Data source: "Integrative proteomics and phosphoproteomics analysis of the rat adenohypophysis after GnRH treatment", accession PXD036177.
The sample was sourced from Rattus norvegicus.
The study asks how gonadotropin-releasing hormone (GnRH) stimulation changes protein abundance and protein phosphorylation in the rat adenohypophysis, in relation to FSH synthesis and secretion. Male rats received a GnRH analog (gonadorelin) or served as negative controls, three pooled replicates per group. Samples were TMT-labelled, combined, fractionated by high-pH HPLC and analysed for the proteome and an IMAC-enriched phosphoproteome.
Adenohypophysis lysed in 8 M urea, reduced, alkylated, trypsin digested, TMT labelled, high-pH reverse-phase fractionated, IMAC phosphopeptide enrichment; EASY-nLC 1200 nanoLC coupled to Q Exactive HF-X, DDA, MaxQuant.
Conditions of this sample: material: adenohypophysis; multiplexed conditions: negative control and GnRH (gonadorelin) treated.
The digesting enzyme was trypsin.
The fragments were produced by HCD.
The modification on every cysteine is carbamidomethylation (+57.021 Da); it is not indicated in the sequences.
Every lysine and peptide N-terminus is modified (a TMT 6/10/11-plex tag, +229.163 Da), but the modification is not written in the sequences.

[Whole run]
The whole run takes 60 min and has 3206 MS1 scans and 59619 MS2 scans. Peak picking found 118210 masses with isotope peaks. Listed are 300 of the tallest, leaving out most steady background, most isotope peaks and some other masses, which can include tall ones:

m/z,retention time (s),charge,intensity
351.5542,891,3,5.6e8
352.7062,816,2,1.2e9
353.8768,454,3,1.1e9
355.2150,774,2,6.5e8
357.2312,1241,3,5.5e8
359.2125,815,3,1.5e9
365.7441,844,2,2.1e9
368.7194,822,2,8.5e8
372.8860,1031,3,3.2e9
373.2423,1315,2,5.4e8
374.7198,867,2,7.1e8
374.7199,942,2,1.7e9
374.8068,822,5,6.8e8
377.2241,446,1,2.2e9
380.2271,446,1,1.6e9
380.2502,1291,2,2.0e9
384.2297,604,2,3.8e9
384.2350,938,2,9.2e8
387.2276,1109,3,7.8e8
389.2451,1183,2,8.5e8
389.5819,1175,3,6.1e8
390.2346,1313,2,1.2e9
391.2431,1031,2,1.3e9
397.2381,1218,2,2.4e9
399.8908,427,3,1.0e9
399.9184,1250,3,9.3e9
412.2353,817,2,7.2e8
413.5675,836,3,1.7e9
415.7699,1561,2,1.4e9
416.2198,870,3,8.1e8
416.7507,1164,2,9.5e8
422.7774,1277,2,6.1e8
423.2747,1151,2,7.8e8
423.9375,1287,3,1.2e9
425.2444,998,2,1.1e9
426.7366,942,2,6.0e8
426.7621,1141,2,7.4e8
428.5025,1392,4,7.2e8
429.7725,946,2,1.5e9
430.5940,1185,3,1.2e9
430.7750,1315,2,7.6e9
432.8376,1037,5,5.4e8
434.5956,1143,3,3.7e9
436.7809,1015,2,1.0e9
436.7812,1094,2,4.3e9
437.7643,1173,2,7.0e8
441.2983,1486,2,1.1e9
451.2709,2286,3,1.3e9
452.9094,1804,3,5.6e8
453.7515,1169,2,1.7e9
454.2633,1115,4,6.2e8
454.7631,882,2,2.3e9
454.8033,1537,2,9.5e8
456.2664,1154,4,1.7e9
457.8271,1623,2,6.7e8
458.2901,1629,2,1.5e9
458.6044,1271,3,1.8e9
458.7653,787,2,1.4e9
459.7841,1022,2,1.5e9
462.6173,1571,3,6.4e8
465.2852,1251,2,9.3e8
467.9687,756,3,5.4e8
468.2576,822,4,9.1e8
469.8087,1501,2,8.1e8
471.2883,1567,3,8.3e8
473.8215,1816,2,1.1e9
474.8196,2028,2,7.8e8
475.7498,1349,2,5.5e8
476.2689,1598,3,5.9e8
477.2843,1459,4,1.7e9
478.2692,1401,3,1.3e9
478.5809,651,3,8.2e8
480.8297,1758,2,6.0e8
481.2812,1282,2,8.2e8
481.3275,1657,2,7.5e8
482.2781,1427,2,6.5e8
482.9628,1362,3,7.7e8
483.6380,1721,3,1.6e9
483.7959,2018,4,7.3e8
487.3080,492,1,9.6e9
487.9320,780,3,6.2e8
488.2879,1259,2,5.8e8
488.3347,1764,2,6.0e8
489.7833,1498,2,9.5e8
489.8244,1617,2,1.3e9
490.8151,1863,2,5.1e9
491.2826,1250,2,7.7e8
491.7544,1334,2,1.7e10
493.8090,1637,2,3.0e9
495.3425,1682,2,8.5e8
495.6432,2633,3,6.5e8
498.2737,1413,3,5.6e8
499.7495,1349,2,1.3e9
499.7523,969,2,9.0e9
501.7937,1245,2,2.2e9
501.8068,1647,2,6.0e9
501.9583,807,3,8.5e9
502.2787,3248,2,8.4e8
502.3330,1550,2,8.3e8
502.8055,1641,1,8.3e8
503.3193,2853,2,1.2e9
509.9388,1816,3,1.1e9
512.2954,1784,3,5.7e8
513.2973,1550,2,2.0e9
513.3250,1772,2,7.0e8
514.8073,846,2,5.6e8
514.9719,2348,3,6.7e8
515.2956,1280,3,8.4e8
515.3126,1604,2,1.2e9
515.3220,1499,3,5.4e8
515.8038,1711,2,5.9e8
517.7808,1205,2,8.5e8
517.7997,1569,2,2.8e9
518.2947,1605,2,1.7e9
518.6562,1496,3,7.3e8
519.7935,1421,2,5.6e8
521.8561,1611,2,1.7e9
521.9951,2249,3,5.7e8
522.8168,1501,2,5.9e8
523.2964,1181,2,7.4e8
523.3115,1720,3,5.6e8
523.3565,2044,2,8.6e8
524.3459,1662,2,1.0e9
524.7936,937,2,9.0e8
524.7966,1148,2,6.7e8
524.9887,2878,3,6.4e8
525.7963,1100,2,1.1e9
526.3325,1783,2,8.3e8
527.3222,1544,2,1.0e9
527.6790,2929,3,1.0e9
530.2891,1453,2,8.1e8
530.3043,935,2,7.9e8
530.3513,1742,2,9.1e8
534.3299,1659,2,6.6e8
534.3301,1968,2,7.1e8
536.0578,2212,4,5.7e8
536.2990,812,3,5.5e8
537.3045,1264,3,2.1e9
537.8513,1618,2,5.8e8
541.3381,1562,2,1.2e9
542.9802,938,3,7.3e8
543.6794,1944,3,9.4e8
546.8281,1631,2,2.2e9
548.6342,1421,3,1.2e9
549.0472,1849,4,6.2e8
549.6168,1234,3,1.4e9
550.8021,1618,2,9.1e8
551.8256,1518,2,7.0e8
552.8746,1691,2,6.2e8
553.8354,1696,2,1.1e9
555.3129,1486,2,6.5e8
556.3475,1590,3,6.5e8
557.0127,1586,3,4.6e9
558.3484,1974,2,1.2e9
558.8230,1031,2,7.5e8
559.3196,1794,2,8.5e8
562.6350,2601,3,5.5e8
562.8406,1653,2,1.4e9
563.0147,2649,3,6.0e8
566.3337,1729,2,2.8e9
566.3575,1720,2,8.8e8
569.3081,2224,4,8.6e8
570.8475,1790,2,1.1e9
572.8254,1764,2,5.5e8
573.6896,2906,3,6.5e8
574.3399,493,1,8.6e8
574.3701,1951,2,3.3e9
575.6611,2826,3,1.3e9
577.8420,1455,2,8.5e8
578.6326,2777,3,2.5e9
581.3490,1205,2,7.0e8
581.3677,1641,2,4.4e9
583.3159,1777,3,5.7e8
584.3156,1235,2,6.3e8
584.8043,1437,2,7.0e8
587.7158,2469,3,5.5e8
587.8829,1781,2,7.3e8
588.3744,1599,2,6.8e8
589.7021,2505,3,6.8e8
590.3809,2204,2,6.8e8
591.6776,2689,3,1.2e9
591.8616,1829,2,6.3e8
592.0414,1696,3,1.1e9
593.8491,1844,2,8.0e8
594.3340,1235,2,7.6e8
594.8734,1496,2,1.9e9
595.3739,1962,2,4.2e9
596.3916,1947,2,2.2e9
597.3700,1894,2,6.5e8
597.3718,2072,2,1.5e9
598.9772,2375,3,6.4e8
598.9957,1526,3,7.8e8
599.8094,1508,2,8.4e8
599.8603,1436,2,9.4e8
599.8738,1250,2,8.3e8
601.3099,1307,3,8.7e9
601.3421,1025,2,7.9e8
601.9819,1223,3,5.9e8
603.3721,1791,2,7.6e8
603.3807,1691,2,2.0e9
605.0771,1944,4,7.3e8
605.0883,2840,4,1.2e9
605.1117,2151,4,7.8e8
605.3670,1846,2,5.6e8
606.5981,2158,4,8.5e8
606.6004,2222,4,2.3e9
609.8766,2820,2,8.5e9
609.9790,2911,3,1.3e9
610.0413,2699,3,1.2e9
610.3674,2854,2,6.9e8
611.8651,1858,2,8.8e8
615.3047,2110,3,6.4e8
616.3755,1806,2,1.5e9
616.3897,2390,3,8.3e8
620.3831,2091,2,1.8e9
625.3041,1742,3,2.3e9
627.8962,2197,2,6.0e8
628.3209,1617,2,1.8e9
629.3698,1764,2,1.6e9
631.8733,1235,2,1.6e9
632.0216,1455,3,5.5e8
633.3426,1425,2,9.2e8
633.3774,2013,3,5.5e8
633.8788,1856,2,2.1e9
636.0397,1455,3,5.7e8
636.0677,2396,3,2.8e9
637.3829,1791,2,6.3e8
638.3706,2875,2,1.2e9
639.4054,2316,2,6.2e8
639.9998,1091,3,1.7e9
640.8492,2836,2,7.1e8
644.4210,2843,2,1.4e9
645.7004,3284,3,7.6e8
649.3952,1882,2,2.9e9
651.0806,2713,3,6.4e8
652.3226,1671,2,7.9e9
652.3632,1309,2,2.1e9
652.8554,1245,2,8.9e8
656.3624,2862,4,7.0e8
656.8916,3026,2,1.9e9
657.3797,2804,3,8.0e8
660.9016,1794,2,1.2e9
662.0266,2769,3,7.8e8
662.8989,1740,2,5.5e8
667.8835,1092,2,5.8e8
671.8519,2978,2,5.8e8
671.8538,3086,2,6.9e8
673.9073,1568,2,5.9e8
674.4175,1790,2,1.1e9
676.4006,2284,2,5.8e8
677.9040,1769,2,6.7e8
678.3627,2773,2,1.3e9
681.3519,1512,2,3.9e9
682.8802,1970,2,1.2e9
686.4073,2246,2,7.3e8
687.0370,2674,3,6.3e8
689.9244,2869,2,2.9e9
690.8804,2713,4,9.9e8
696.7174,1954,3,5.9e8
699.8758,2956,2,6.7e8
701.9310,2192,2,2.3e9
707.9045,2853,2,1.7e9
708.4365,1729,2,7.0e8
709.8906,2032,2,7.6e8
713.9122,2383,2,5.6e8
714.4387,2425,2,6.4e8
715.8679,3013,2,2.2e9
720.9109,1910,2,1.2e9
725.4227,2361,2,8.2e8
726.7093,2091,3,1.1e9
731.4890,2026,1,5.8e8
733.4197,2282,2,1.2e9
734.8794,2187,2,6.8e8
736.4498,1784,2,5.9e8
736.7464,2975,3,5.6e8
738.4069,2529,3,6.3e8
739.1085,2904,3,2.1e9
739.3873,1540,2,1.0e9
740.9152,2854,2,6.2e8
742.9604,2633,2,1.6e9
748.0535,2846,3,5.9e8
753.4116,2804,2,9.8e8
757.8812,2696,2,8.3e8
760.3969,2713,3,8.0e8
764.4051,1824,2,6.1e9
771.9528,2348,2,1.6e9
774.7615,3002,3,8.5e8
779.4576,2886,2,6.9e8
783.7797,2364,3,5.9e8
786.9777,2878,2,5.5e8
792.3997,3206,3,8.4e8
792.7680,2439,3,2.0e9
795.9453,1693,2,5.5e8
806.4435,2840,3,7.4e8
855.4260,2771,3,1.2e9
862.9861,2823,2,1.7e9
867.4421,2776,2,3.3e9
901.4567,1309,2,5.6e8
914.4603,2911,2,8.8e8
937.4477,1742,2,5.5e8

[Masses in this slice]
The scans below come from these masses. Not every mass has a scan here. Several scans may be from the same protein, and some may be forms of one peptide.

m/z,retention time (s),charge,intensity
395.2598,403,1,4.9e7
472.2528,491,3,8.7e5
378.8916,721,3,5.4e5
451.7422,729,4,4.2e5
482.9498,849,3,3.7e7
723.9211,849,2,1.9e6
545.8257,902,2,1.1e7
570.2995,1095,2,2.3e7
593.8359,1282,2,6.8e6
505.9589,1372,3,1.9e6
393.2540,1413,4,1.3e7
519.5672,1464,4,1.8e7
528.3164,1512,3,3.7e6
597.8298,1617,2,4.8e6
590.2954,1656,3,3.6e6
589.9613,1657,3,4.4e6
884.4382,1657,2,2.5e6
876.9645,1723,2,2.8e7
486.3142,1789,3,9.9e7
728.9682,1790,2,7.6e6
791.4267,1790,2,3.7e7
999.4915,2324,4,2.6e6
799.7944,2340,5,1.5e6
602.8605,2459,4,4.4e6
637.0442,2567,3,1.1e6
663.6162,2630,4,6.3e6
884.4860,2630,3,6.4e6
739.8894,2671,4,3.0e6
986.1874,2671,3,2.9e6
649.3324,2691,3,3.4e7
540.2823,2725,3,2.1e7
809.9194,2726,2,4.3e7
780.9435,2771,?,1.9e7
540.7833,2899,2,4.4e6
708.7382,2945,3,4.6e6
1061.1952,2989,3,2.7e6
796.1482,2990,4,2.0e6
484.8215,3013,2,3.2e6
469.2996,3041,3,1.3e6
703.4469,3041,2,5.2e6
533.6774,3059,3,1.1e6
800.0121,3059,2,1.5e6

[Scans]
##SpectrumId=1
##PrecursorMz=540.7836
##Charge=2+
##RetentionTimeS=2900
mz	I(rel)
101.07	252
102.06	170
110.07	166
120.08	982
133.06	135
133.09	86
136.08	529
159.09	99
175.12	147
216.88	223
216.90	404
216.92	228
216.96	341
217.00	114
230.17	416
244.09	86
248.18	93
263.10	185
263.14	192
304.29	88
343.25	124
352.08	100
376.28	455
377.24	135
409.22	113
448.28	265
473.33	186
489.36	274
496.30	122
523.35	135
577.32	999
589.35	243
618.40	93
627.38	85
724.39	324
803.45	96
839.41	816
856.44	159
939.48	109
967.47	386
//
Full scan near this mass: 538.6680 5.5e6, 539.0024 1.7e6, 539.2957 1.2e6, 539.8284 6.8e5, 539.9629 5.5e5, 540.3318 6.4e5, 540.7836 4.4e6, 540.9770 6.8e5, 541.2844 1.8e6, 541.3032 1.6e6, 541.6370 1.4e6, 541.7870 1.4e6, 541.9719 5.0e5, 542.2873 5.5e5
Annotation: -
Match: unknown

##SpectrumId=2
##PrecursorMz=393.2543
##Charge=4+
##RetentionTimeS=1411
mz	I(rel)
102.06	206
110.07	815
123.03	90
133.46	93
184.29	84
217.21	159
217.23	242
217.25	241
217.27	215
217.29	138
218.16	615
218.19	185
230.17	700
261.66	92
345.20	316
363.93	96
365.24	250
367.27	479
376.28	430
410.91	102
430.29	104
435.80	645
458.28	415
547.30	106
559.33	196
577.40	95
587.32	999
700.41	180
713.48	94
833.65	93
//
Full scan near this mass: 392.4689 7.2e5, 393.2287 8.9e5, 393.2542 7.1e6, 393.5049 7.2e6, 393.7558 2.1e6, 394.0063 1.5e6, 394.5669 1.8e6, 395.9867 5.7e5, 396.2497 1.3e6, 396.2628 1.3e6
Annotation:
587.32	b3
110.07	H immonium
230.17	tag ion
435.80	y3(2+)
367.27	y2(2+)
376.28	y1
458.28	b2
345.20	b1
102.06	E immonium
559.33	a3
700.41	b4
430.29	a2
Match: DLEIHKK (confidence 99%)
Protein: ADP-ribosylation factor GTPase-activating protein 3 (Arfgap3, Q4KLN7)

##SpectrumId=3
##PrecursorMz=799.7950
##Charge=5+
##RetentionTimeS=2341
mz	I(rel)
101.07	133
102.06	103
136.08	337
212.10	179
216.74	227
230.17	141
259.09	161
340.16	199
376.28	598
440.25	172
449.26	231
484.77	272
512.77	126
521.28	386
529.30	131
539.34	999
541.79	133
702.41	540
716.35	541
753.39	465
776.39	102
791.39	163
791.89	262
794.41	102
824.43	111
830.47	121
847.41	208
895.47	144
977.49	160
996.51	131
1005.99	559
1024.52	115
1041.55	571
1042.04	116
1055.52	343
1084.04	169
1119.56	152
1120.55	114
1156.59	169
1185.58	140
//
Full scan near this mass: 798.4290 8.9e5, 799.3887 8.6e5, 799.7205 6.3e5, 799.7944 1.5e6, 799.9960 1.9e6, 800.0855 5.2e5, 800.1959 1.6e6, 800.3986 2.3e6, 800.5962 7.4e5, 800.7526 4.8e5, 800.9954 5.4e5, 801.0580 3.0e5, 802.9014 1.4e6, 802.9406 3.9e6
Annotation:
539.34	y2
376.28	y1
1041.55	y6
1005.99	b18(2+)
702.41	y3
521.28	y6(2+)
1055.52	b19(2+)
136.08	Y immonium
340.16	internal-PNQ
212.10	internal-PN
1084.04	b20(2+)
1156.59	y7
259.09	internal-EE
977.49	b17(2+)
1119.56	b21(2+)
230.17	tag ion
101.07	Q immonium
512.77	y6-NH3(2+)
830.47	y4
1024.52	y6-NH3
102.06	E immonium
Match: QLNQTTAAAATNHTADN(deam)GVGAEEETLDPNQYYK (confidence 60%); else QLNQTTAAAATN(deam)HTADNGVGAEEETLDPNQYYK (confidence 15%); else none of these (confidence 25%)
Protein: Lysine--tRNA ligase (Kars1, Q5XIM7), if the peptide is right

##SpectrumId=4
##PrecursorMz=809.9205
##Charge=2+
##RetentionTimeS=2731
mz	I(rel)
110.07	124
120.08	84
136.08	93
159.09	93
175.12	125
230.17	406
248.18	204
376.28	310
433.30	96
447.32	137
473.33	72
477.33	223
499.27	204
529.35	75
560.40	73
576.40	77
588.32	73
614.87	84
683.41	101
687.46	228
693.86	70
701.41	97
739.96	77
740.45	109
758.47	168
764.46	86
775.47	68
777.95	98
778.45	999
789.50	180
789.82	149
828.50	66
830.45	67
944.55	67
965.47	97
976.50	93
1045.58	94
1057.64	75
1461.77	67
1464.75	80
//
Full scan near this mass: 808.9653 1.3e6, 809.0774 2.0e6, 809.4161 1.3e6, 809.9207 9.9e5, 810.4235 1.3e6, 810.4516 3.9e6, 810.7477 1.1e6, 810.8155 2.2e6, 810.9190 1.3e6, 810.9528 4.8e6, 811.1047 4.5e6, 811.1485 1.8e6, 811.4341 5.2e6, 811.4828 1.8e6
Annotation:
230.17	tag ion
175.12	y1
159.09	W immonium
529.35	y4
830.45	y6
Match: ISDEDWDIIQR (confidence 90%)
Protein: Peroxisomal multifunctional enzyme type 2 (Hsd17b4, P97852)

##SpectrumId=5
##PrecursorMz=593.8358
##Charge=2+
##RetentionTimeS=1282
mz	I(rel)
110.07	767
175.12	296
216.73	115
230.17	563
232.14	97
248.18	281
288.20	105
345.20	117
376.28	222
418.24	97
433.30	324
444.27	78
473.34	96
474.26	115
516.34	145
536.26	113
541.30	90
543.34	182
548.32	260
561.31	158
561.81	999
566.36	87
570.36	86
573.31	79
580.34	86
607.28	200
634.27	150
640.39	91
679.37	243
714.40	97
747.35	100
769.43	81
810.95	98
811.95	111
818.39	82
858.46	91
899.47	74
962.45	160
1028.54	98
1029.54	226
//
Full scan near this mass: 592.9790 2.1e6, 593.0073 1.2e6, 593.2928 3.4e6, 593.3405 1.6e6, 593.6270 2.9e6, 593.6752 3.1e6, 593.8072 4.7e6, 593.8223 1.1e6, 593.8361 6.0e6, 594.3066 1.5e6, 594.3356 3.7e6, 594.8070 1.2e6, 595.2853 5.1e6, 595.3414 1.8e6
Annotation:
230.17	tag ion
175.12	y1
543.34	b3
345.20	b1
418.24	y4
640.39	b4
769.43	b5
444.27	b2
Match: DVVPEAATR (confidence 90%)
Protein: Dolichyl-phosphate-mannose--protein mannosyltransferase (Pomt2, A0A9K3Y6U6)

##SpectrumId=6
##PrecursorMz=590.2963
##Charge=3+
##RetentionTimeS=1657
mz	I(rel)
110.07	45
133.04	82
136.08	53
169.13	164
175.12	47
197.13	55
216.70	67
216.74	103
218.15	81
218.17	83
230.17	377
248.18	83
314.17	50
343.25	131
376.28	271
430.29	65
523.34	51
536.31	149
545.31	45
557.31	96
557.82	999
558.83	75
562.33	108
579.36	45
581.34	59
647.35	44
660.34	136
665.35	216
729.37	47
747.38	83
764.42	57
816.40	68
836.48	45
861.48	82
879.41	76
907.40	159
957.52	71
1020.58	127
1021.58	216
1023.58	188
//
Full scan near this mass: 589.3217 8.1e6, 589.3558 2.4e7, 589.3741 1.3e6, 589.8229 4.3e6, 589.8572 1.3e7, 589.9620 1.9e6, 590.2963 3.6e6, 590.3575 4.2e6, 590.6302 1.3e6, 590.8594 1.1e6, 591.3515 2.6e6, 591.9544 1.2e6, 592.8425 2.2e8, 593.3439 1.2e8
Annotation:
230.17	tag ion
376.28	y1
665.35	y3
907.40	b6
536.31	y2
660.34	b4
343.25	b1
747.38	b5
133.04	C(cam) immonium
861.48	y5
879.41	a6
430.29	b2
764.42	y4
729.37	b5-H2O
545.31	b3
647.35	y3-H2O
Match: LSDDSCPVECK picked at isotope +1 (confidence 99%)
Protein: Mediator of RNA polymerase II transcription subunit 14 (Med14, D4A020)

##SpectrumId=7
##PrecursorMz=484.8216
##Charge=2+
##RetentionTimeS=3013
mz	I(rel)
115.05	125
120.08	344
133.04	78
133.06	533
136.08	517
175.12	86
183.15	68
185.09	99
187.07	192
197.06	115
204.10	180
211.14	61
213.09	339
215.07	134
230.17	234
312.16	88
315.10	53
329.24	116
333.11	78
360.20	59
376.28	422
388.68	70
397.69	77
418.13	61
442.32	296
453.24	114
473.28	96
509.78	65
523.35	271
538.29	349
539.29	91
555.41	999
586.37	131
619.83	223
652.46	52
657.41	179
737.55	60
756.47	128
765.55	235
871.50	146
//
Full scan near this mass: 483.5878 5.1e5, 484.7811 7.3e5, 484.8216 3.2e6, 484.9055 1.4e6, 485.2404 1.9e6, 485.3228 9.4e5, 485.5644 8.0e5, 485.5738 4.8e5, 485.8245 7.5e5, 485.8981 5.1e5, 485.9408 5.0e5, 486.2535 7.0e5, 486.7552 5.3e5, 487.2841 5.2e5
Annotation:
555.41	b3
133.06	y1
442.32	b2
765.55	b5
230.17	tag ion
187.07	y2-NH3
204.10	y2
115.05	y1-H2O
329.24	b1
737.55	a5
652.46	b4
Match: VLLPLAN (confidence 99%)
Protein: Translation initiation factor eIF2B subunit epsilon (Eif2b5, Q64350)

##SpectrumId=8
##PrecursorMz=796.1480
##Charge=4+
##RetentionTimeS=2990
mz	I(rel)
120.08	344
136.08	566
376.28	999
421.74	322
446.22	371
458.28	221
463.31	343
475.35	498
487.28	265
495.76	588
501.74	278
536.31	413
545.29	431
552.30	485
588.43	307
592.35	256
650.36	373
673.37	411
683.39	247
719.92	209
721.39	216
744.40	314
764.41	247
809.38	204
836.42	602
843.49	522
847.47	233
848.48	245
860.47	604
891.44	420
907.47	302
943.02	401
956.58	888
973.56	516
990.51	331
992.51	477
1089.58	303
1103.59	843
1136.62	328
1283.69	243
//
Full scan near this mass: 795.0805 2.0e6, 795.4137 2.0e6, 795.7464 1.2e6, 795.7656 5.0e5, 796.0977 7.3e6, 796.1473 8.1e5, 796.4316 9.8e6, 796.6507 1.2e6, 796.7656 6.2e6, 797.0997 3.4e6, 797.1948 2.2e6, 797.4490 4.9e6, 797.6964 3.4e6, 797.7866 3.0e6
Annotation:
545.29	b5
120.08	F immonium
990.51	y18(2+)
764.41	y14(2+)
809.38	y7
Match: GGGSGGGGTQGAEEEPPPPLQAVLVADSFDR (confidence 60%); else none of these (confidence 40%)
Protein: Translation initiation factor eIF2B subunit epsilon (Eif2b5, Q64350), if the peptide is right
Likely co-fragmented peptide: DIPFSAIYFPCYAHVK [z=3] - y1 376.28, b2 458.28, y2 475.35, b6 860.47, b7 973.56, y7 1103.59, b8 1136.62, b9 1283.69

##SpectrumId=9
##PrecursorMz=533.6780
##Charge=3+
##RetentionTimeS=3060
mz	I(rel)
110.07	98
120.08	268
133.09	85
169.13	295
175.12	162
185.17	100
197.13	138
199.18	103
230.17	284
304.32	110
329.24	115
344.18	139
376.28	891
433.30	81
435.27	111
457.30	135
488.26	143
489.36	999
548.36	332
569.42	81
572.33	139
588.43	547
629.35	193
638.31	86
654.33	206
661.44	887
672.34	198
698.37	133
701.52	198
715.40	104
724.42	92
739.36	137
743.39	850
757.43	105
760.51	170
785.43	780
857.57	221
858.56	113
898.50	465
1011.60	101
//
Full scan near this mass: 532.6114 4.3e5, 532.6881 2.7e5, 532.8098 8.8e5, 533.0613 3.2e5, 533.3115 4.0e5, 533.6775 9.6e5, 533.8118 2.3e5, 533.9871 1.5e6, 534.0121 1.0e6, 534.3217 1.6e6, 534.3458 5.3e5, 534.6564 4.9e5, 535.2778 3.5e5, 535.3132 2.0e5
Annotation:
489.36	y2
376.28	y1
785.43	b5
588.43	y3
898.50	b6
230.17	tag ion
654.33	b4-H2O
672.34	b4
701.52	y4
488.26	b2
757.43	a5
1011.60	b7
Match: EEPSLLLVLK (confidence 99%)
Protein: Inositol hexakisphosphate and diphosphoinositol-pentakisphosphate kinase (Ppip5k2, A0ABK0LQY2)

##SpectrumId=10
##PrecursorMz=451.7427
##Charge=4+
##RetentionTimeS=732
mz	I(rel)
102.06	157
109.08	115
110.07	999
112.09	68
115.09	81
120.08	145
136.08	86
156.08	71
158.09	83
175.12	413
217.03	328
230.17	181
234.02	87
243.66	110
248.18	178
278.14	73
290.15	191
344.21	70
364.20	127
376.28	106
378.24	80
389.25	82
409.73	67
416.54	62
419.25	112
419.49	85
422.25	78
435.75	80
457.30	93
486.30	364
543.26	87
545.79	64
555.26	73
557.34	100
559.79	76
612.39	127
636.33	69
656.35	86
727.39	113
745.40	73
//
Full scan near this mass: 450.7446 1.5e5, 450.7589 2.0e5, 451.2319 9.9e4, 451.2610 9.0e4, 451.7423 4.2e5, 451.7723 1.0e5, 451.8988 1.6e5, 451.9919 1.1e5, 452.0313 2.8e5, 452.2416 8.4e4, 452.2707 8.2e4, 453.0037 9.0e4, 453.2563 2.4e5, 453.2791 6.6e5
Annotation:
110.07	H immonium
175.12	y1
486.30	y4
230.17	tag ion
102.06	E immonium
243.66	y4(2+)
557.34	y5
457.30	b2
136.08	Y immonium
158.09	y1-NH3
389.25	y3
559.79	b7(2+)
344.21	b1
112.09	R-NH3 immonium
409.73	b5(2+)
416.54	b8(3+)
Match: NLHSHYHEAPLTR (confidence 99%)
Protein: Dolichyl-phosphate-mannose--protein mannosyltransferase (Pomt2, A0A9K3Y6U6)

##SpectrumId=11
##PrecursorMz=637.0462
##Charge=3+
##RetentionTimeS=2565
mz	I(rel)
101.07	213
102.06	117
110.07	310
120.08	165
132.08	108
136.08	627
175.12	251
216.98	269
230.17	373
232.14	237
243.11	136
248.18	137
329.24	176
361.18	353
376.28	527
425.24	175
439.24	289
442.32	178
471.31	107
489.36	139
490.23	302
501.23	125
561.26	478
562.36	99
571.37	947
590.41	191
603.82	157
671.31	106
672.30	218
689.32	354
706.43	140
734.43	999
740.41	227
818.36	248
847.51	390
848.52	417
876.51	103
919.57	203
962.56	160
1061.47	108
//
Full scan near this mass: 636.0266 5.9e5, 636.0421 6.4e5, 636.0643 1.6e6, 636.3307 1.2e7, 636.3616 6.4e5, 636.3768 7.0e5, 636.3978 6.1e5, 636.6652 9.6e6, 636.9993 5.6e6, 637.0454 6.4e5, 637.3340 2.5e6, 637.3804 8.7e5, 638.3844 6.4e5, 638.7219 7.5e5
Annotation:
376.28	y1
230.17	tag ion
110.07	H immonium
439.24	b6(2+)
740.41	b5
101.07	Q immonium
919.57	y6
590.41	y3
603.82	b9(2+)
489.36	y2
471.31	b2
Match: LQPGDHLTDITLK (confidence 99%)
Protein: Lysine--tRNA ligase (Kars1, Q5XIM7)

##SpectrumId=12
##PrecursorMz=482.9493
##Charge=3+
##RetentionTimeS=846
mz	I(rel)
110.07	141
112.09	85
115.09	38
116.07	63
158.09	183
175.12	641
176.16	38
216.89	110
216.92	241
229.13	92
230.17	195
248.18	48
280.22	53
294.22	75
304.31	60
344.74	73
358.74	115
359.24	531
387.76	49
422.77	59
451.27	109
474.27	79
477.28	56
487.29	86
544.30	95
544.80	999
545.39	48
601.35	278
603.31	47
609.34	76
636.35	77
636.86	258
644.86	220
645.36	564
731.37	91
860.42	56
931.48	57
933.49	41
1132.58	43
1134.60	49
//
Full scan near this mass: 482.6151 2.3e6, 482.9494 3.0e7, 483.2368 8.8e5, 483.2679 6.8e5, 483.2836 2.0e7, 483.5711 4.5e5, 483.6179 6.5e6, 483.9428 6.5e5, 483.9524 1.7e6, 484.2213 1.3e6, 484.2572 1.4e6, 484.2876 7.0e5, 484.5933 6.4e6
Annotation:
544.80	b5(2+)
175.12	y1
359.24	y3
601.35	b6(2+)
636.86	b7(2+)
230.17	tag ion
158.09	y1-NH3
358.74	b2(2+)
229.13	y2-NH3
731.37	y6
487.29	b4(2+)
112.09	R-NH3 immonium
474.27	y4
294.22	b1(2+)
422.77	b3(2+)
477.28	parent-NH3(3+)
860.42	y7
603.31	y5
Match: KEQEDLAR (confidence 99%)
Protein: ADP-ribosylation factor GTPase-activating protein 3 (Arfgap3, Q4KLN7)

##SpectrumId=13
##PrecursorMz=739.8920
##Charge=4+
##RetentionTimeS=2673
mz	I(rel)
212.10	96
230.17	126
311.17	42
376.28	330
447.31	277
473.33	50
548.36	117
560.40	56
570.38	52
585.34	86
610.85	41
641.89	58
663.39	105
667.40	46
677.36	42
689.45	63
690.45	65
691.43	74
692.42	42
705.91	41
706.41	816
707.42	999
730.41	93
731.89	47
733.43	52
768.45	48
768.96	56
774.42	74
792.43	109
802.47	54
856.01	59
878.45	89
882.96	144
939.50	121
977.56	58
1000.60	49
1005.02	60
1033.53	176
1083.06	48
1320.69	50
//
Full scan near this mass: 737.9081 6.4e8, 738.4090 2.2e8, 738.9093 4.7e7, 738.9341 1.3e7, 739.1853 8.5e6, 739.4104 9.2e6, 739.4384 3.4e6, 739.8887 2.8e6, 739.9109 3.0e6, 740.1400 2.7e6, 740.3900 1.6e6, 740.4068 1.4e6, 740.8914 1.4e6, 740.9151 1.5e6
Annotation:
376.28	y1
447.31	y2
1033.53	b14(2+)
882.96	b11(2+)
230.17	tag ion
939.50	b12(2+)
548.36	y3
792.43	y5
663.39	y4
878.45	b5
774.42	y5-H2O
1005.02	b13(2+)
1083.06	b15(2+)
Match: VQYEEVAEKDDLMGVEDTAK (confidence 99%)
Protein: Vacuolar protein sorting-associated protein 52 homolog (Vps52, O55166)

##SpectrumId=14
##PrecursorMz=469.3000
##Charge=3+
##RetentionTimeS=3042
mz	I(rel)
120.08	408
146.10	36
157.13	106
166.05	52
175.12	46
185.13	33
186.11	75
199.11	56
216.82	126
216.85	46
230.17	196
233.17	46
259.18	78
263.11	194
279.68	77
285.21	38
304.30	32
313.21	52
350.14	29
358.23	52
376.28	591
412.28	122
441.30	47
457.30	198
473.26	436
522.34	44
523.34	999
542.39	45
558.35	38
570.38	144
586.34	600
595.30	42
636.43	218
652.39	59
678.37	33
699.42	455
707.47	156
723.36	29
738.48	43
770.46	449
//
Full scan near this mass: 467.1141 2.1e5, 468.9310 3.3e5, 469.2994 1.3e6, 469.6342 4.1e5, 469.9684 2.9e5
Annotation:
523.34	y2
586.34	b3
376.28	y1
699.42	b4
770.46	b5
473.26	b2
120.08	F immonium
636.43	y3
230.17	tag ion
707.47	y4
157.13	internal-LA-CO
358.23	b1
558.35	a3
185.13	internal-LA
Match: QDILAIFK (confidence 99%)
Protein: ADP-ribosylation factor GTPase-activating protein 3 (Arfgap3, Q4KLN7)

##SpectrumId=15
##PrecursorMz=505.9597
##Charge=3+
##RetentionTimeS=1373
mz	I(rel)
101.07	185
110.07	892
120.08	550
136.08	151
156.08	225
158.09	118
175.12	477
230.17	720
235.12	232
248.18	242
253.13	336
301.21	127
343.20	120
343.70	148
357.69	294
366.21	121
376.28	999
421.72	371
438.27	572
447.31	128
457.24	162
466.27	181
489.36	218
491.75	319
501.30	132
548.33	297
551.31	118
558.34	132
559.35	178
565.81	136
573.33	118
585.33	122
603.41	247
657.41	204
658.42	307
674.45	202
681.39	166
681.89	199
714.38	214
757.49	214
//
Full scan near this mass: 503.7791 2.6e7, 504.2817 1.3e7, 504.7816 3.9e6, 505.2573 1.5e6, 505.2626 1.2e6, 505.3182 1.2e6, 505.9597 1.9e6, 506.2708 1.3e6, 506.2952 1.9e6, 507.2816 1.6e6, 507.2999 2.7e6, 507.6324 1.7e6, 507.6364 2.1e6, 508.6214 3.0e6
Annotation:
376.28	y1
110.07	H immonium
230.17	tag ion
438.27	b2
120.08	F immonium
421.72	b5(2+)
357.69	b4(2+)
603.41	y3
489.36	y2
714.38	b4
657.41	y4-NH3
674.45	y4
101.07	Q immonium
457.24	b6(2+)
301.21	b1
585.33	b3
Match: AHFEQANIK (confidence 99%)
Protein: Nuclear pore complex protein Nup54 (Nup54, P70582)

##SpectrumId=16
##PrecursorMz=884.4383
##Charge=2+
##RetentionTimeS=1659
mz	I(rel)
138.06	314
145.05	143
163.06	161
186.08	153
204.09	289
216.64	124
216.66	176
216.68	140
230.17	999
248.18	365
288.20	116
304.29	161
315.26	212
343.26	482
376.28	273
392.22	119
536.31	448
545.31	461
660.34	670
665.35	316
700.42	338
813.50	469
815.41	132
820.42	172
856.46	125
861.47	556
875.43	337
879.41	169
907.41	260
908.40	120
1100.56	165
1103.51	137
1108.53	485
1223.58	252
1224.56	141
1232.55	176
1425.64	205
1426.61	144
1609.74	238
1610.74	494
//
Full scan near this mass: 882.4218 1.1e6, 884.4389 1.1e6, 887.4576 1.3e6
Annotation:
230.17	tag ion
660.34	b4
861.47	y5
1108.53	y7
343.26	b1
545.31	b3
536.31	y2
875.43	parent-H2O(2+)
665.35	y3
376.28	y1
907.41	b6
315.26	a1
879.41	a6
Match: LSDDSCPVECK (confidence 99%)
Protein: Mediator of RNA polymerase II transcription subunit 14 (Med14, D4A020)

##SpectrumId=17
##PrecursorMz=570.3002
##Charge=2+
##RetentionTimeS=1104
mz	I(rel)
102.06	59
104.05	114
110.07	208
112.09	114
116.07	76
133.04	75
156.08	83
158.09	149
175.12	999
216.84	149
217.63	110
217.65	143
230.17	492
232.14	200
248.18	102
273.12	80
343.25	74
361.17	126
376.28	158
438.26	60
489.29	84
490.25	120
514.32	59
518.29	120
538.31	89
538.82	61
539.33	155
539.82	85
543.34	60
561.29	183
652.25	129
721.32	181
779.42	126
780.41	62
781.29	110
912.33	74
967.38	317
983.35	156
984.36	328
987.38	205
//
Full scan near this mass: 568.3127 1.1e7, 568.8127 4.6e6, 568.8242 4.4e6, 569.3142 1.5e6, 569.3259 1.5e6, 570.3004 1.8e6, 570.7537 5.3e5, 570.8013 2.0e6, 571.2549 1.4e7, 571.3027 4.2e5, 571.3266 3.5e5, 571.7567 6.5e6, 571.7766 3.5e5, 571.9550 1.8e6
Annotation:
175.12	y1
230.17	tag ion
232.14	y2
561.29	parent-H2O(2+)
158.09	y1-NH3
779.42	b5
112.09	R-NH3 immonium
273.12	y5-H2O(2+)
343.25	b1
102.06	E immonium
Match: IYASDEGR (confidence 65%); else none of these (confidence 35%)
Protein: Inositol hexakisphosphate and diphosphoinositol-pentakisphosphate kinase (Ppip5k2, A0ABK0LQY2), if the peptide is right

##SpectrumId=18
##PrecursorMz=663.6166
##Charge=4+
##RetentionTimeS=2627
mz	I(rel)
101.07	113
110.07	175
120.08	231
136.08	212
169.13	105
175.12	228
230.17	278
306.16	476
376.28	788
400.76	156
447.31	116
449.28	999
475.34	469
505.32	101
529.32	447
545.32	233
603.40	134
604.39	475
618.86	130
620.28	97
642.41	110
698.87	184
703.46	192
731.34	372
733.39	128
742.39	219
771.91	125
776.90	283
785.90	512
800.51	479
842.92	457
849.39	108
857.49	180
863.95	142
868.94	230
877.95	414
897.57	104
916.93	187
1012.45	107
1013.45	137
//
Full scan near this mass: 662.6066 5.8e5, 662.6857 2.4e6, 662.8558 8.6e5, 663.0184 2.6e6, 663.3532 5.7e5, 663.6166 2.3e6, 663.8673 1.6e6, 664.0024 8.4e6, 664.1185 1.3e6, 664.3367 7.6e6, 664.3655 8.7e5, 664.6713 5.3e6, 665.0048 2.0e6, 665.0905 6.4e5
Annotation:
449.28	y6(2+)
376.28	y1
785.90	b9(2+)
800.51	y5
604.39	y3
475.34	y2
877.95	b11(2+)
776.90	b9-H2O(2+)
230.17	tag ion
545.32	b5(2+)
120.08	F immonium
868.94	b11-H2O(2+)
742.39	b8(2+)
703.46	y4
698.87	b7(2+)
400.76	y5(2+)
618.86	b6(2+)
897.57	y6
Match: EKFPEFCSSPSPPVEVK (confidence 99%)
Protein: Integrator complex subunit 3 (Ints3, A0A8I6G926)

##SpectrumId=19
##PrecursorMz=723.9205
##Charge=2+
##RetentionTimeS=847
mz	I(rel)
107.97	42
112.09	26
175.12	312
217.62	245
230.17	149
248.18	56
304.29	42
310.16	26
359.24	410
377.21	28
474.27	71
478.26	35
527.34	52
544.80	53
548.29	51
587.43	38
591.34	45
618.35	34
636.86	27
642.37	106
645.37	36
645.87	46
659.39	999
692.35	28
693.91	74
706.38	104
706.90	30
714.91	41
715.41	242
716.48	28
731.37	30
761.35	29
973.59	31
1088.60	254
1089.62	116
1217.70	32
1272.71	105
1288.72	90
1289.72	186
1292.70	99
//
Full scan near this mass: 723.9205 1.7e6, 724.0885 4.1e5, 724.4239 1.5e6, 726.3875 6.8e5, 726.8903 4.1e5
Same neutral mass as scan 12, at another charge and at about the same time. The peaks in common include that scan's b5(2+), b7(2+), y1, y3, y4 and y6.
Annotation:
359.24	y3
175.12	y1
1088.60	b5
715.41	parent-NH3(2+)
230.17	tag ion
1272.71	b7
474.27	y4
544.80	b5(2+)
714.91	parent-H2O(2+)
587.43	b1
973.59	b4
731.37	y6
716.48	b2
636.86	b7(2+)
112.09	R-NH3 immonium
Match: KEQEDLAR (confidence 95%)
Protein: ADP-ribosylation factor GTPase-activating protein 3 (Arfgap3, Q4KLN7)

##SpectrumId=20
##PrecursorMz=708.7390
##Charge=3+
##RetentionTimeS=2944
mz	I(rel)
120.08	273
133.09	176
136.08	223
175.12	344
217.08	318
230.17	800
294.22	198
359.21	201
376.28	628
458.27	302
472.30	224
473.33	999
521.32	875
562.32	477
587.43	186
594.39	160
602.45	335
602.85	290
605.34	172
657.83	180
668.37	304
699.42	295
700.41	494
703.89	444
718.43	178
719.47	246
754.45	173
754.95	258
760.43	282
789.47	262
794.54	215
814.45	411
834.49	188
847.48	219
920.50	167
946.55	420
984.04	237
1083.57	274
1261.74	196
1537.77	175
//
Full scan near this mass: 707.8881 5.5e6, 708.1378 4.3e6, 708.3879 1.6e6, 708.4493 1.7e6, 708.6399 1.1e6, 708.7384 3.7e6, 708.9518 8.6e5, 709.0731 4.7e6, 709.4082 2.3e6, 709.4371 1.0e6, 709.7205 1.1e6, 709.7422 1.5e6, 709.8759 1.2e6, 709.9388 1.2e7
Annotation:
521.32	b5(2+)
230.17	tag ion
700.41	y6-H2O
703.89	b8(2+)
175.12	y1
668.37	b7(2+)
458.27	y4
602.85	b6(2+)
760.43	b9(2+)
1083.57	y9
120.08	F immonium
789.47	y7
136.08	Y immonium
294.22	b1(2+)
587.43	b1
718.43	y6
1537.77	y13
605.34	y5
920.50	y8
Match: KPLEDYMALFPSVR (confidence 99%)
Protein: Polypeptide N-acetylgalactosaminyltransferase 10 (Galnt10, Q925R7)

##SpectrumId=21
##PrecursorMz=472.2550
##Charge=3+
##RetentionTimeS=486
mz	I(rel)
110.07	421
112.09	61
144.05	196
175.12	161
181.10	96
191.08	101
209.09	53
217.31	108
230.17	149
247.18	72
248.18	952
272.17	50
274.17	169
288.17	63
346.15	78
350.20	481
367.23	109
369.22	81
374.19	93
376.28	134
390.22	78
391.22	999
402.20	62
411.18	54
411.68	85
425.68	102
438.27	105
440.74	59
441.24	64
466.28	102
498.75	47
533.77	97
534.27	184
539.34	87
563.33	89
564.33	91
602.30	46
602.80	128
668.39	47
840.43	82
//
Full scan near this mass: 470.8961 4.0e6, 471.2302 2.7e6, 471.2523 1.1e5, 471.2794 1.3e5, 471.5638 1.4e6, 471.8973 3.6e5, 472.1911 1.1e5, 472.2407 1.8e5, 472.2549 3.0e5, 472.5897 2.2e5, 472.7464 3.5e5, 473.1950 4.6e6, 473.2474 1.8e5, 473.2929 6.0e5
Annotation:
110.07	H immonium
230.17	tag ion
376.28	y1
367.23	b1
438.27	b2
374.19	b5(2+)
539.34	y2
840.43	y5
288.17	b3(2+)
668.39	y3
Match: HAHGDQ(deam)YK (confidence 85%); else none of these (confidence 15%)
Protein: Isocitrate dehydrogenase [NADP], mitochondrial (Idh2, P56574)

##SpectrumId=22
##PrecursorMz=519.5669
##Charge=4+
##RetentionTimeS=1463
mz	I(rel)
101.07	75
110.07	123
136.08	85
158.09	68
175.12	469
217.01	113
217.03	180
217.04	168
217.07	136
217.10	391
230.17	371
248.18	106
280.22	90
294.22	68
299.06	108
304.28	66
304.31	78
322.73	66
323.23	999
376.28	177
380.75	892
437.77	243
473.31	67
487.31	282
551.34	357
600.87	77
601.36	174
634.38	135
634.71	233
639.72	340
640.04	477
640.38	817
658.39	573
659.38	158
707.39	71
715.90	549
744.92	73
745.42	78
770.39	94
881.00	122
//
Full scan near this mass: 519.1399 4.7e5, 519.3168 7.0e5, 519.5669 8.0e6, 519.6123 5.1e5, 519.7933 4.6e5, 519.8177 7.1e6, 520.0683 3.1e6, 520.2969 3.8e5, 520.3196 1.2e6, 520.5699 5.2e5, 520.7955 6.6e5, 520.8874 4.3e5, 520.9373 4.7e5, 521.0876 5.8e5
Annotation:
323.23	y3(2+)
380.75	y4(2+)
658.39	b8(2+)
715.90	b9(2+)
175.12	y1
230.17	tag ion
551.34	b6(2+)
487.31	b5(2+)
437.77	b4(2+)
634.71	b11(3+) M+1
601.36	y8(2+)
634.38	b11(3+)
745.42	y11(2+) M+1
600.87	b7(2+)
101.07	Q immonium
744.92	y11(2+)
707.39	b9-NH3(2+)
294.22	b1(2+)
158.09	y1-NH3
322.73	b2(2+)
Match: KGTEVQVDDIKR (confidence 99%)
Protein: RuvB-like helicase (Ruvbl2, Q4QQS4)

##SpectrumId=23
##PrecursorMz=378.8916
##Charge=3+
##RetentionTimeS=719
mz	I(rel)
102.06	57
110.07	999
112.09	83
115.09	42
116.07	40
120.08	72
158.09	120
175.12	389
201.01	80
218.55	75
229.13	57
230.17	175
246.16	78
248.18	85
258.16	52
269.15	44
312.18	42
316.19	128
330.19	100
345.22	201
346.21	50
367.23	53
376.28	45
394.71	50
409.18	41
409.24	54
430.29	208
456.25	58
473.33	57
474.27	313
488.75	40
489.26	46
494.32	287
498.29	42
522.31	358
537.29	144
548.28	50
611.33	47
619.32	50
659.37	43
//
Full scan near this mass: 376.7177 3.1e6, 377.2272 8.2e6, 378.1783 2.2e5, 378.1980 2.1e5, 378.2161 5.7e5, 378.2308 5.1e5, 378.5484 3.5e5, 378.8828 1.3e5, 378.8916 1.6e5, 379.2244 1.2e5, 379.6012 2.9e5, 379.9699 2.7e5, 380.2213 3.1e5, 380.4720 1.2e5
Annotation:
110.07	H immonium
175.12	y1
430.29	b2
230.17	tag ion
537.29	y4
158.09	y1-NH3
112.09	R-NH3 immonium
269.15	y4(2+)
312.18	y2
Match: LSPAPQHR (confidence 65%); else none of these (confidence 35%)
Protein: Rho guanine nucleotide exchange factor 26 (Arhgef26, D4A1D2), if the peptide is right

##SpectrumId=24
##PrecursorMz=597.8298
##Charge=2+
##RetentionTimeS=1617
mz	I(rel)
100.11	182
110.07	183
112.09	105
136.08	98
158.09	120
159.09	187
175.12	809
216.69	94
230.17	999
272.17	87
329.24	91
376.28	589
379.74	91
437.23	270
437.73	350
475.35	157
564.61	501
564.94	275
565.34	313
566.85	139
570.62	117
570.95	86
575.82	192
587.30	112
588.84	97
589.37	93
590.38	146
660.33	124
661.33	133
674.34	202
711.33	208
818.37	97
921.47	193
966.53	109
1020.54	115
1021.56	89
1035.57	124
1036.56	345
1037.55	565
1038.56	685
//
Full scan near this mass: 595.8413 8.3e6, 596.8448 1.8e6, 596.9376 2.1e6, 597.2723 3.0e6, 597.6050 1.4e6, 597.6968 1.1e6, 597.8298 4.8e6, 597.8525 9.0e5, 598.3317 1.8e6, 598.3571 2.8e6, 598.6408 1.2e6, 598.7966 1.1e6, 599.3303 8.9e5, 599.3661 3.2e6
Annotation:
230.17	tag ion
175.12	y1
711.33	b4
921.47	b6
158.09	y1-NH3
1020.54	b7
112.09	R-NH3 immonium
136.08	Y immonium
Match: GYCTPLVR (confidence 90%)
Protein: Inositol hexakisphosphate and diphosphoinositol-pentakisphosphate kinase (Ppip5k2, A0ABK0LQY2)

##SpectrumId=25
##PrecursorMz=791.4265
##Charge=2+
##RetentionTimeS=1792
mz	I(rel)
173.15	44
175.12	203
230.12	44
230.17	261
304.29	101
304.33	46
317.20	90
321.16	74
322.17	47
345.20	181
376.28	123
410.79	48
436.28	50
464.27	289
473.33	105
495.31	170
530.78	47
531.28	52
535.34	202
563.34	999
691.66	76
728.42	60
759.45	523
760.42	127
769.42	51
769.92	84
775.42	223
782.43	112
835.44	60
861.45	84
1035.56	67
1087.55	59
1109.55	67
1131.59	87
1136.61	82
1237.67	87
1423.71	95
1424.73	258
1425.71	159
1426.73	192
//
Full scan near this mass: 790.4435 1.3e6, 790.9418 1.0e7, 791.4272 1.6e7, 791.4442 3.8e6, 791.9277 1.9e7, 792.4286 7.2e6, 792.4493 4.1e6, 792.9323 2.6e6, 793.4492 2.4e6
Annotation:
230.17	tag ion
175.12	y1
345.20	b1
782.43	parent-H2O(2+)
317.20	a1
1131.59	b9
1237.67	y11
861.45	b6
1136.61	y10
321.16	y2-NH3
1035.56	y9
835.44	y7
Match: DTTSLNQAALYR (confidence 99%)
Protein: Peroxisomal multifunctional enzyme type 2 (Hsd17b4, P97852)

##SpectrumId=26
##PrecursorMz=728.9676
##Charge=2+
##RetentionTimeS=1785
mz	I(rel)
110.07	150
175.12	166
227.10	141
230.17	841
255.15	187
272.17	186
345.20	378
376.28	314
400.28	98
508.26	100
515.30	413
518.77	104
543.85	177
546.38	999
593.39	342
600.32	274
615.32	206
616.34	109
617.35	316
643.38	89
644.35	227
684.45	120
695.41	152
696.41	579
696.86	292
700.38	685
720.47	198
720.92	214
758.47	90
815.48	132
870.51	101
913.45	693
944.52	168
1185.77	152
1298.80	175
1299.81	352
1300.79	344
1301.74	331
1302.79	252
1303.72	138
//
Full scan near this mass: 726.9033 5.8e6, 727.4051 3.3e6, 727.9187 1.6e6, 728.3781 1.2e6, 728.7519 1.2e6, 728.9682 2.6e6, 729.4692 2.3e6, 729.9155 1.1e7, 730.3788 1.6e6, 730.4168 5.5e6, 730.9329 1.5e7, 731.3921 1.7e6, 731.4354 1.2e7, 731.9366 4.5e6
Annotation:
230.17	tag ion
593.39	b7(2+)
255.15	y2-NH3
272.17	y2
543.85	b6(2+)
175.12	y1
1185.77	b7
684.45	y6
870.51	y8
Match: KGELSIVPR (confidence 90%)
Protein: Lysine--tRNA ligase (Kars1, Q5XIM7)
Likely co-fragmented peptide: GIDEGPDGLK [z=2] - y1 376.28, b2 400.28, b3 515.30, y3 546.38, b4 644.35, b7 913.45, y7 944.52

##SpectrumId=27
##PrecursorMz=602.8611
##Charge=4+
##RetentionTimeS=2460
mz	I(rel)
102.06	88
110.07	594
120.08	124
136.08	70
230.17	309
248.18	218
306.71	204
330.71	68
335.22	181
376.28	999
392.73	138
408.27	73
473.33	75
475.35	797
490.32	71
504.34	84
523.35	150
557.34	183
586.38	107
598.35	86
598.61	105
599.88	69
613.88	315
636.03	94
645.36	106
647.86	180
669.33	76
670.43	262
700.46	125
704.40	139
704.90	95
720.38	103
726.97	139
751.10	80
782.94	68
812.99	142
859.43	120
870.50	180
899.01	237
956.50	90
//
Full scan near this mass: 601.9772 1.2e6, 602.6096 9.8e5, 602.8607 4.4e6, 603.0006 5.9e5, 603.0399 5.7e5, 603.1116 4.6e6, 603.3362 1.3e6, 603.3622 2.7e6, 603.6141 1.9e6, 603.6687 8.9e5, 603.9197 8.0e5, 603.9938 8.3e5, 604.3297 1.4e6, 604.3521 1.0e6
Annotation:
376.28	y1
475.35	y2
110.07	H immonium
613.88	b7(2+)
230.17	tag ion
670.43	b8(2+)
899.01	b13(2+)
306.71	y3(2+)
557.34	b6(2+)
335.22	y4(2+)
870.50	b12(2+)
812.99	b11(2+)
726.97	b9(2+)
392.73	y5(2+)
645.36	b14(3+)
598.61	parent-NH3(4+)
956.50	y7
598.35	parent-H2O(4+)
408.27	b3(2+)
Match: DIKPSNLLLGDDGHVK (confidence 99%)
Protein: Calcium/calmodulin-dependent protein kinase kinase 1 (Camkk1, P97756)

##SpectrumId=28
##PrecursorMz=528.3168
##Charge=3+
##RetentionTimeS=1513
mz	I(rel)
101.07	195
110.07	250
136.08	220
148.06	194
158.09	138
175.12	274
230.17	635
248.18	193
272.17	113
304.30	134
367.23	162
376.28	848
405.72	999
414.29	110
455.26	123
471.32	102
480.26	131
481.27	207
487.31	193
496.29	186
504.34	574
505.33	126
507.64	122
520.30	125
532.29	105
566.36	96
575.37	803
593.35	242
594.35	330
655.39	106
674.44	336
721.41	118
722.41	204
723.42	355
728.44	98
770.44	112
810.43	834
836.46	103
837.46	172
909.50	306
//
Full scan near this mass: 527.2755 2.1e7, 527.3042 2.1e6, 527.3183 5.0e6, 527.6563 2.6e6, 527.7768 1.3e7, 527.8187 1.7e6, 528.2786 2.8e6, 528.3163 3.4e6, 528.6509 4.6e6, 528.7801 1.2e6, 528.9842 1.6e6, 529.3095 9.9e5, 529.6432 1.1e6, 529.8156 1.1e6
Annotation:
405.72	b6(2+)
376.28	y1
810.43	b6
575.37	y3
230.17	tag ion
504.34	y2
674.44	y4
909.50	b7
110.07	H immonium
101.07	Q immonium
487.31	y2-NH3
367.23	b1
455.26	b7(2+)
Match: HLSAGDVVAQK (confidence 99%)
Protein: Polypeptide N-acetylgalactosaminyltransferase 10 (Galnt10, Q925R7)

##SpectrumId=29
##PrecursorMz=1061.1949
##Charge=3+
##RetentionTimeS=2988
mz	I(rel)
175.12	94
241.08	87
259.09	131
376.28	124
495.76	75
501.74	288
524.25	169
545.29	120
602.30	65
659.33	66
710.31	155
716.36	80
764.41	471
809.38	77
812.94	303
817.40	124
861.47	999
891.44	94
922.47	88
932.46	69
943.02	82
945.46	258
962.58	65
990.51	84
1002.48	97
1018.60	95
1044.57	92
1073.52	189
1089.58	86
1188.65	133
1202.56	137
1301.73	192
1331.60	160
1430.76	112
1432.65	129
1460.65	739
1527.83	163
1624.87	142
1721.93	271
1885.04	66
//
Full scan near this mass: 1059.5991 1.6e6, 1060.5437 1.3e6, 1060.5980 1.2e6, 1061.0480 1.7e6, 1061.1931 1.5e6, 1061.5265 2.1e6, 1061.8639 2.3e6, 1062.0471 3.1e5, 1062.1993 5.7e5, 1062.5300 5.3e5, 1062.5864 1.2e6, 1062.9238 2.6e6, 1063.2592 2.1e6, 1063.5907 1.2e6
Annotation:
861.47	y16(2+)
1460.65	b15
764.41	y14(2+)
812.94	y15(2+)
1721.93	y16
945.46	b10
1073.52	b12
524.25	y4
1527.83	y14
1331.60	b14
710.31	y6
1624.87	y15
1202.56	b13
259.09	internal-EE
1432.65	a15
817.40	b9
545.29	b5
1430.76	y13
1002.48	b11
175.12	y1
922.47	y8
241.08	internal-EE-H2O
990.51	y18(2+)
716.36	b8
809.38	y7
659.33	b7
Match: GGGSGGGGTQGAEEEPPPPLQAVLVADSFDR (confidence 99%)
Protein: Translation initiation factor eIF2B subunit epsilon (Eif2b5, Q64350)

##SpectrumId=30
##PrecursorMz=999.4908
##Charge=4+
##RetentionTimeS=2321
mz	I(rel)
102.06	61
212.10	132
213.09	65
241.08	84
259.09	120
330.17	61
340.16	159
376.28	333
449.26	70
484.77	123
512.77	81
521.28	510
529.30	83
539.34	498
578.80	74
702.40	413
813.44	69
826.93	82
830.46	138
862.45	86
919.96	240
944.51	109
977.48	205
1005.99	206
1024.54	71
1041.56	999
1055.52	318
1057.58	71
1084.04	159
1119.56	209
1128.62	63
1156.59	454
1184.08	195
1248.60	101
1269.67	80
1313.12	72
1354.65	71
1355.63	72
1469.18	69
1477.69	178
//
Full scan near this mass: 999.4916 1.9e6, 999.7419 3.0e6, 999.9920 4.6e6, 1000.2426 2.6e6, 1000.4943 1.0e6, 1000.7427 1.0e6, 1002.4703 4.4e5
Annotation:
1041.56	y6
521.28	y6(2+)
539.34	y2
1156.59	y7
702.40	y3
376.28	y1
1055.52	b19(2+)
919.96	b16(2+)
1119.56	b21(2+)
1005.99	b18(2+)
977.48	b17(2+)
1184.08	b22(2+)
1477.69	b27(2+)
1084.04	b20(2+)
340.16	internal-PNQ
830.46	y4
212.10	internal-PN
259.09	internal-EE
944.51	y5
1248.60	b23(2+)
862.45	b15(2+)
241.08	internal-EE-H2O
826.93	b14(2+)
512.77	y6-NH3(2+)
1269.67	y8
578.80	y7(2+)
1313.12	b24(2+)
1024.54	y6-NH3
1057.58	b8
1469.18	b27-NH3(2+)
813.44	y4-NH3
213.09	internal-DP
1128.62	b9
102.06	E immonium
330.17	internal-TLD
Match: QLNQTTAAAATNHTADN(deam)GVGAEEETLDPNQYYK (confidence 98%)
Protein: Lysine--tRNA ligase (Kars1, Q5XIM7)

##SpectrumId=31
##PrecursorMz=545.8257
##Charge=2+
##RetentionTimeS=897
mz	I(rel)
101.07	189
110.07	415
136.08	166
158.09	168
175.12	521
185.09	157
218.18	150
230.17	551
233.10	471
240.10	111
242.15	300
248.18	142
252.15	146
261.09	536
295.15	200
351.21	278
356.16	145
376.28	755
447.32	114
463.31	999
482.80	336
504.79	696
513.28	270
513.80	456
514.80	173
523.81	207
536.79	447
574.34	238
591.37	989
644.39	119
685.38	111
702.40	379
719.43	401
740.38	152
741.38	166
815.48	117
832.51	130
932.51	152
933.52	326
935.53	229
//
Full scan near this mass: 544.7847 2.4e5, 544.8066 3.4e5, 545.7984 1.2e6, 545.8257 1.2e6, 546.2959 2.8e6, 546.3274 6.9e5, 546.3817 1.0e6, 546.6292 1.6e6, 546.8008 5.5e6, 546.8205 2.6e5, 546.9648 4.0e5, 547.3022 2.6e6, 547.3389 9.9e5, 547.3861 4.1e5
Annotation:
230.17	tag ion
175.12	y1
101.07	Q immonium
158.09	y1-NH3
815.48	b6
Match: TLATQATR (confidence 90%)
Protein: ADP-ribosylation factor GTPase-activating protein 3 (Arfgap3, Q4KLN7)

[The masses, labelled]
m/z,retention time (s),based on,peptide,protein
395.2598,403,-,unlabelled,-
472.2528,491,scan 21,HAHGDQ(deam)YK,Idh2
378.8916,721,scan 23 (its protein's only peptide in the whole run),LSPAPQHR (uncertain),"Arhgef26, if the peptide is right (rests on one peptide)"
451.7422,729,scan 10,NLHSHYHEAPLTR,Pomt2
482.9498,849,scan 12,KEQEDLAR,Arfgap3
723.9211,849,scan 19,KEQEDLAR,Arfgap3
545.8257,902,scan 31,TLATQATR,Arfgap3
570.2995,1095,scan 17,IYASDEGR (uncertain),"Ppip5k2, if the peptide is right"
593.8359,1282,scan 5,DVVPEAATR,Pomt2
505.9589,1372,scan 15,AHFEQANIK,Nup54
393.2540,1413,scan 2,DLEIHKK,Arfgap3
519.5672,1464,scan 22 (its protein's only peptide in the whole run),KGTEVQVDDIKR,Ruvbl2 (rests on one peptide)
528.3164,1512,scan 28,HLSAGDVVAQK,Galnt10
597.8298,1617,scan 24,GYCTPLVR,Ppip5k2
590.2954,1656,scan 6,LSDDSCPVECK picked at isotope +1,Med14
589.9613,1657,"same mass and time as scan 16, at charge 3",LSDDSCPVECK,Med14
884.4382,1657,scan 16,LSDDSCPVECK,Med14
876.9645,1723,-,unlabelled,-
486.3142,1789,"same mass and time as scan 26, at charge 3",KGELSIVPR,Kars1
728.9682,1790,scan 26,KGELSIVPR,Kars1
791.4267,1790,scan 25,DTTSLNQAALYR,Hsd17b4
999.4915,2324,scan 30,QLNQTTAAAATNHTADN(deam)GVGAEEETLDPNQYYK,Kars1
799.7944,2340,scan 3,QLNQTTAAAATNHTADN(deam)GVGAEEETLDPNQYYK (uncertain),"Kars1, if the peptide is right"
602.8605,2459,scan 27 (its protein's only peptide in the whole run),DIKPSNLLLGDDGHVK,Camkk1 (rests on one peptide)
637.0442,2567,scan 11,LQPGDHLTDITLK,Kars1
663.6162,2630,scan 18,EKFPEFCSSPSPPVEVK,Ints3
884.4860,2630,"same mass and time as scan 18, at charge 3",EKFPEFCSSPSPPVEVK,Ints3
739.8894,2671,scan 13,VQYEEVAEKDDLMGVEDTAK,Vps52
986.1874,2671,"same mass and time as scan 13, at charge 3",VQYEEVAEKDDLMGVEDTAK,Vps52
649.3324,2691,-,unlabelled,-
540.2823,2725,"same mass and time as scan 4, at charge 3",ISDEDWDIIQR,Hsd17b4
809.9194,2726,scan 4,ISDEDWDIIQR,Hsd17b4
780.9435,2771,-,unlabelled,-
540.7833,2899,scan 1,unlabelled,-
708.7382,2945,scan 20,KPLEDYMALFPSVR,Galnt10
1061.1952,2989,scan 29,GGGSGGGGTQGAEEEPPPPLQAVLVADSFDR,Eif2b5
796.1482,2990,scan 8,GGGSGGGGTQGAEEEPPPPLQAVLVADSFDR (uncertain),"Eif2b5, if the peptide is right"
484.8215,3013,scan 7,VLLPLAN,Eif2b5
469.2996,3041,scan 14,QDILAIFK,Arfgap3
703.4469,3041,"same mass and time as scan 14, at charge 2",QDILAIFK,Arfgap3
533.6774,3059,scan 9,EEPSLLLVLK,Ppip5k2
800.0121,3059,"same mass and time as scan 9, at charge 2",EEPSLLLVLK,Ppip5k2

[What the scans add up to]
- Scans 2, 12, 14, 19 and 31: 4 peptides of ADP-ribosylation factor GTPase-activating protein 3 (Arfgap3, Q4KLN7). These scans cover residues 7-14, 119-126, 257-264 and 282-288 of its 525 residues.
- Scans 4 and 25: 2 peptides of Peroxisomal multifunctional enzyme type 2 (Hsd17b4, P97852). These scans cover residues 111-121 and 494-505 of its 735 residues.
- Scans 5 and 10: 2 peptides of Dolichyl-phosphate-mannose--protein mannosyltransferase (Pomt2, A0A9K3Y6U6). These scans cover residues 102-110 and 492-504 of its 820 residues.
- Scans 7 and 29: 2 peptides of Translation initiation factor eIF2B subunit epsilon (Eif2b5, Q64350). These scans cover residues 19-49 and 61-67 of its 716 residues. Scan 8 may belong here too.
- Scans 9 and 24: 2 peptides of Inositol hexakisphosphate and diphosphoinositol-pentakisphosphate kinase (Ppip5k2, A0ABK0LQY2). These scans cover residues 501-510 and 777-784 of its 1242 residues. Scan 17 may belong here too.
- Scans 11, 26 and 30: 3 peptides of Lysine--tRNA ligase (Kars1, Q5XIM7). These scans cover residues 75-107, 144-156 and 222-230 of its 626 residues. Scan 3 may belong here too.
- Scans 20 and 28: 2 peptides of Polypeptide N-acetylgalactosaminyltransferase 10 (Galnt10, Q925R7). These scans cover residues 194-207 and 414-424 of its 603 residues.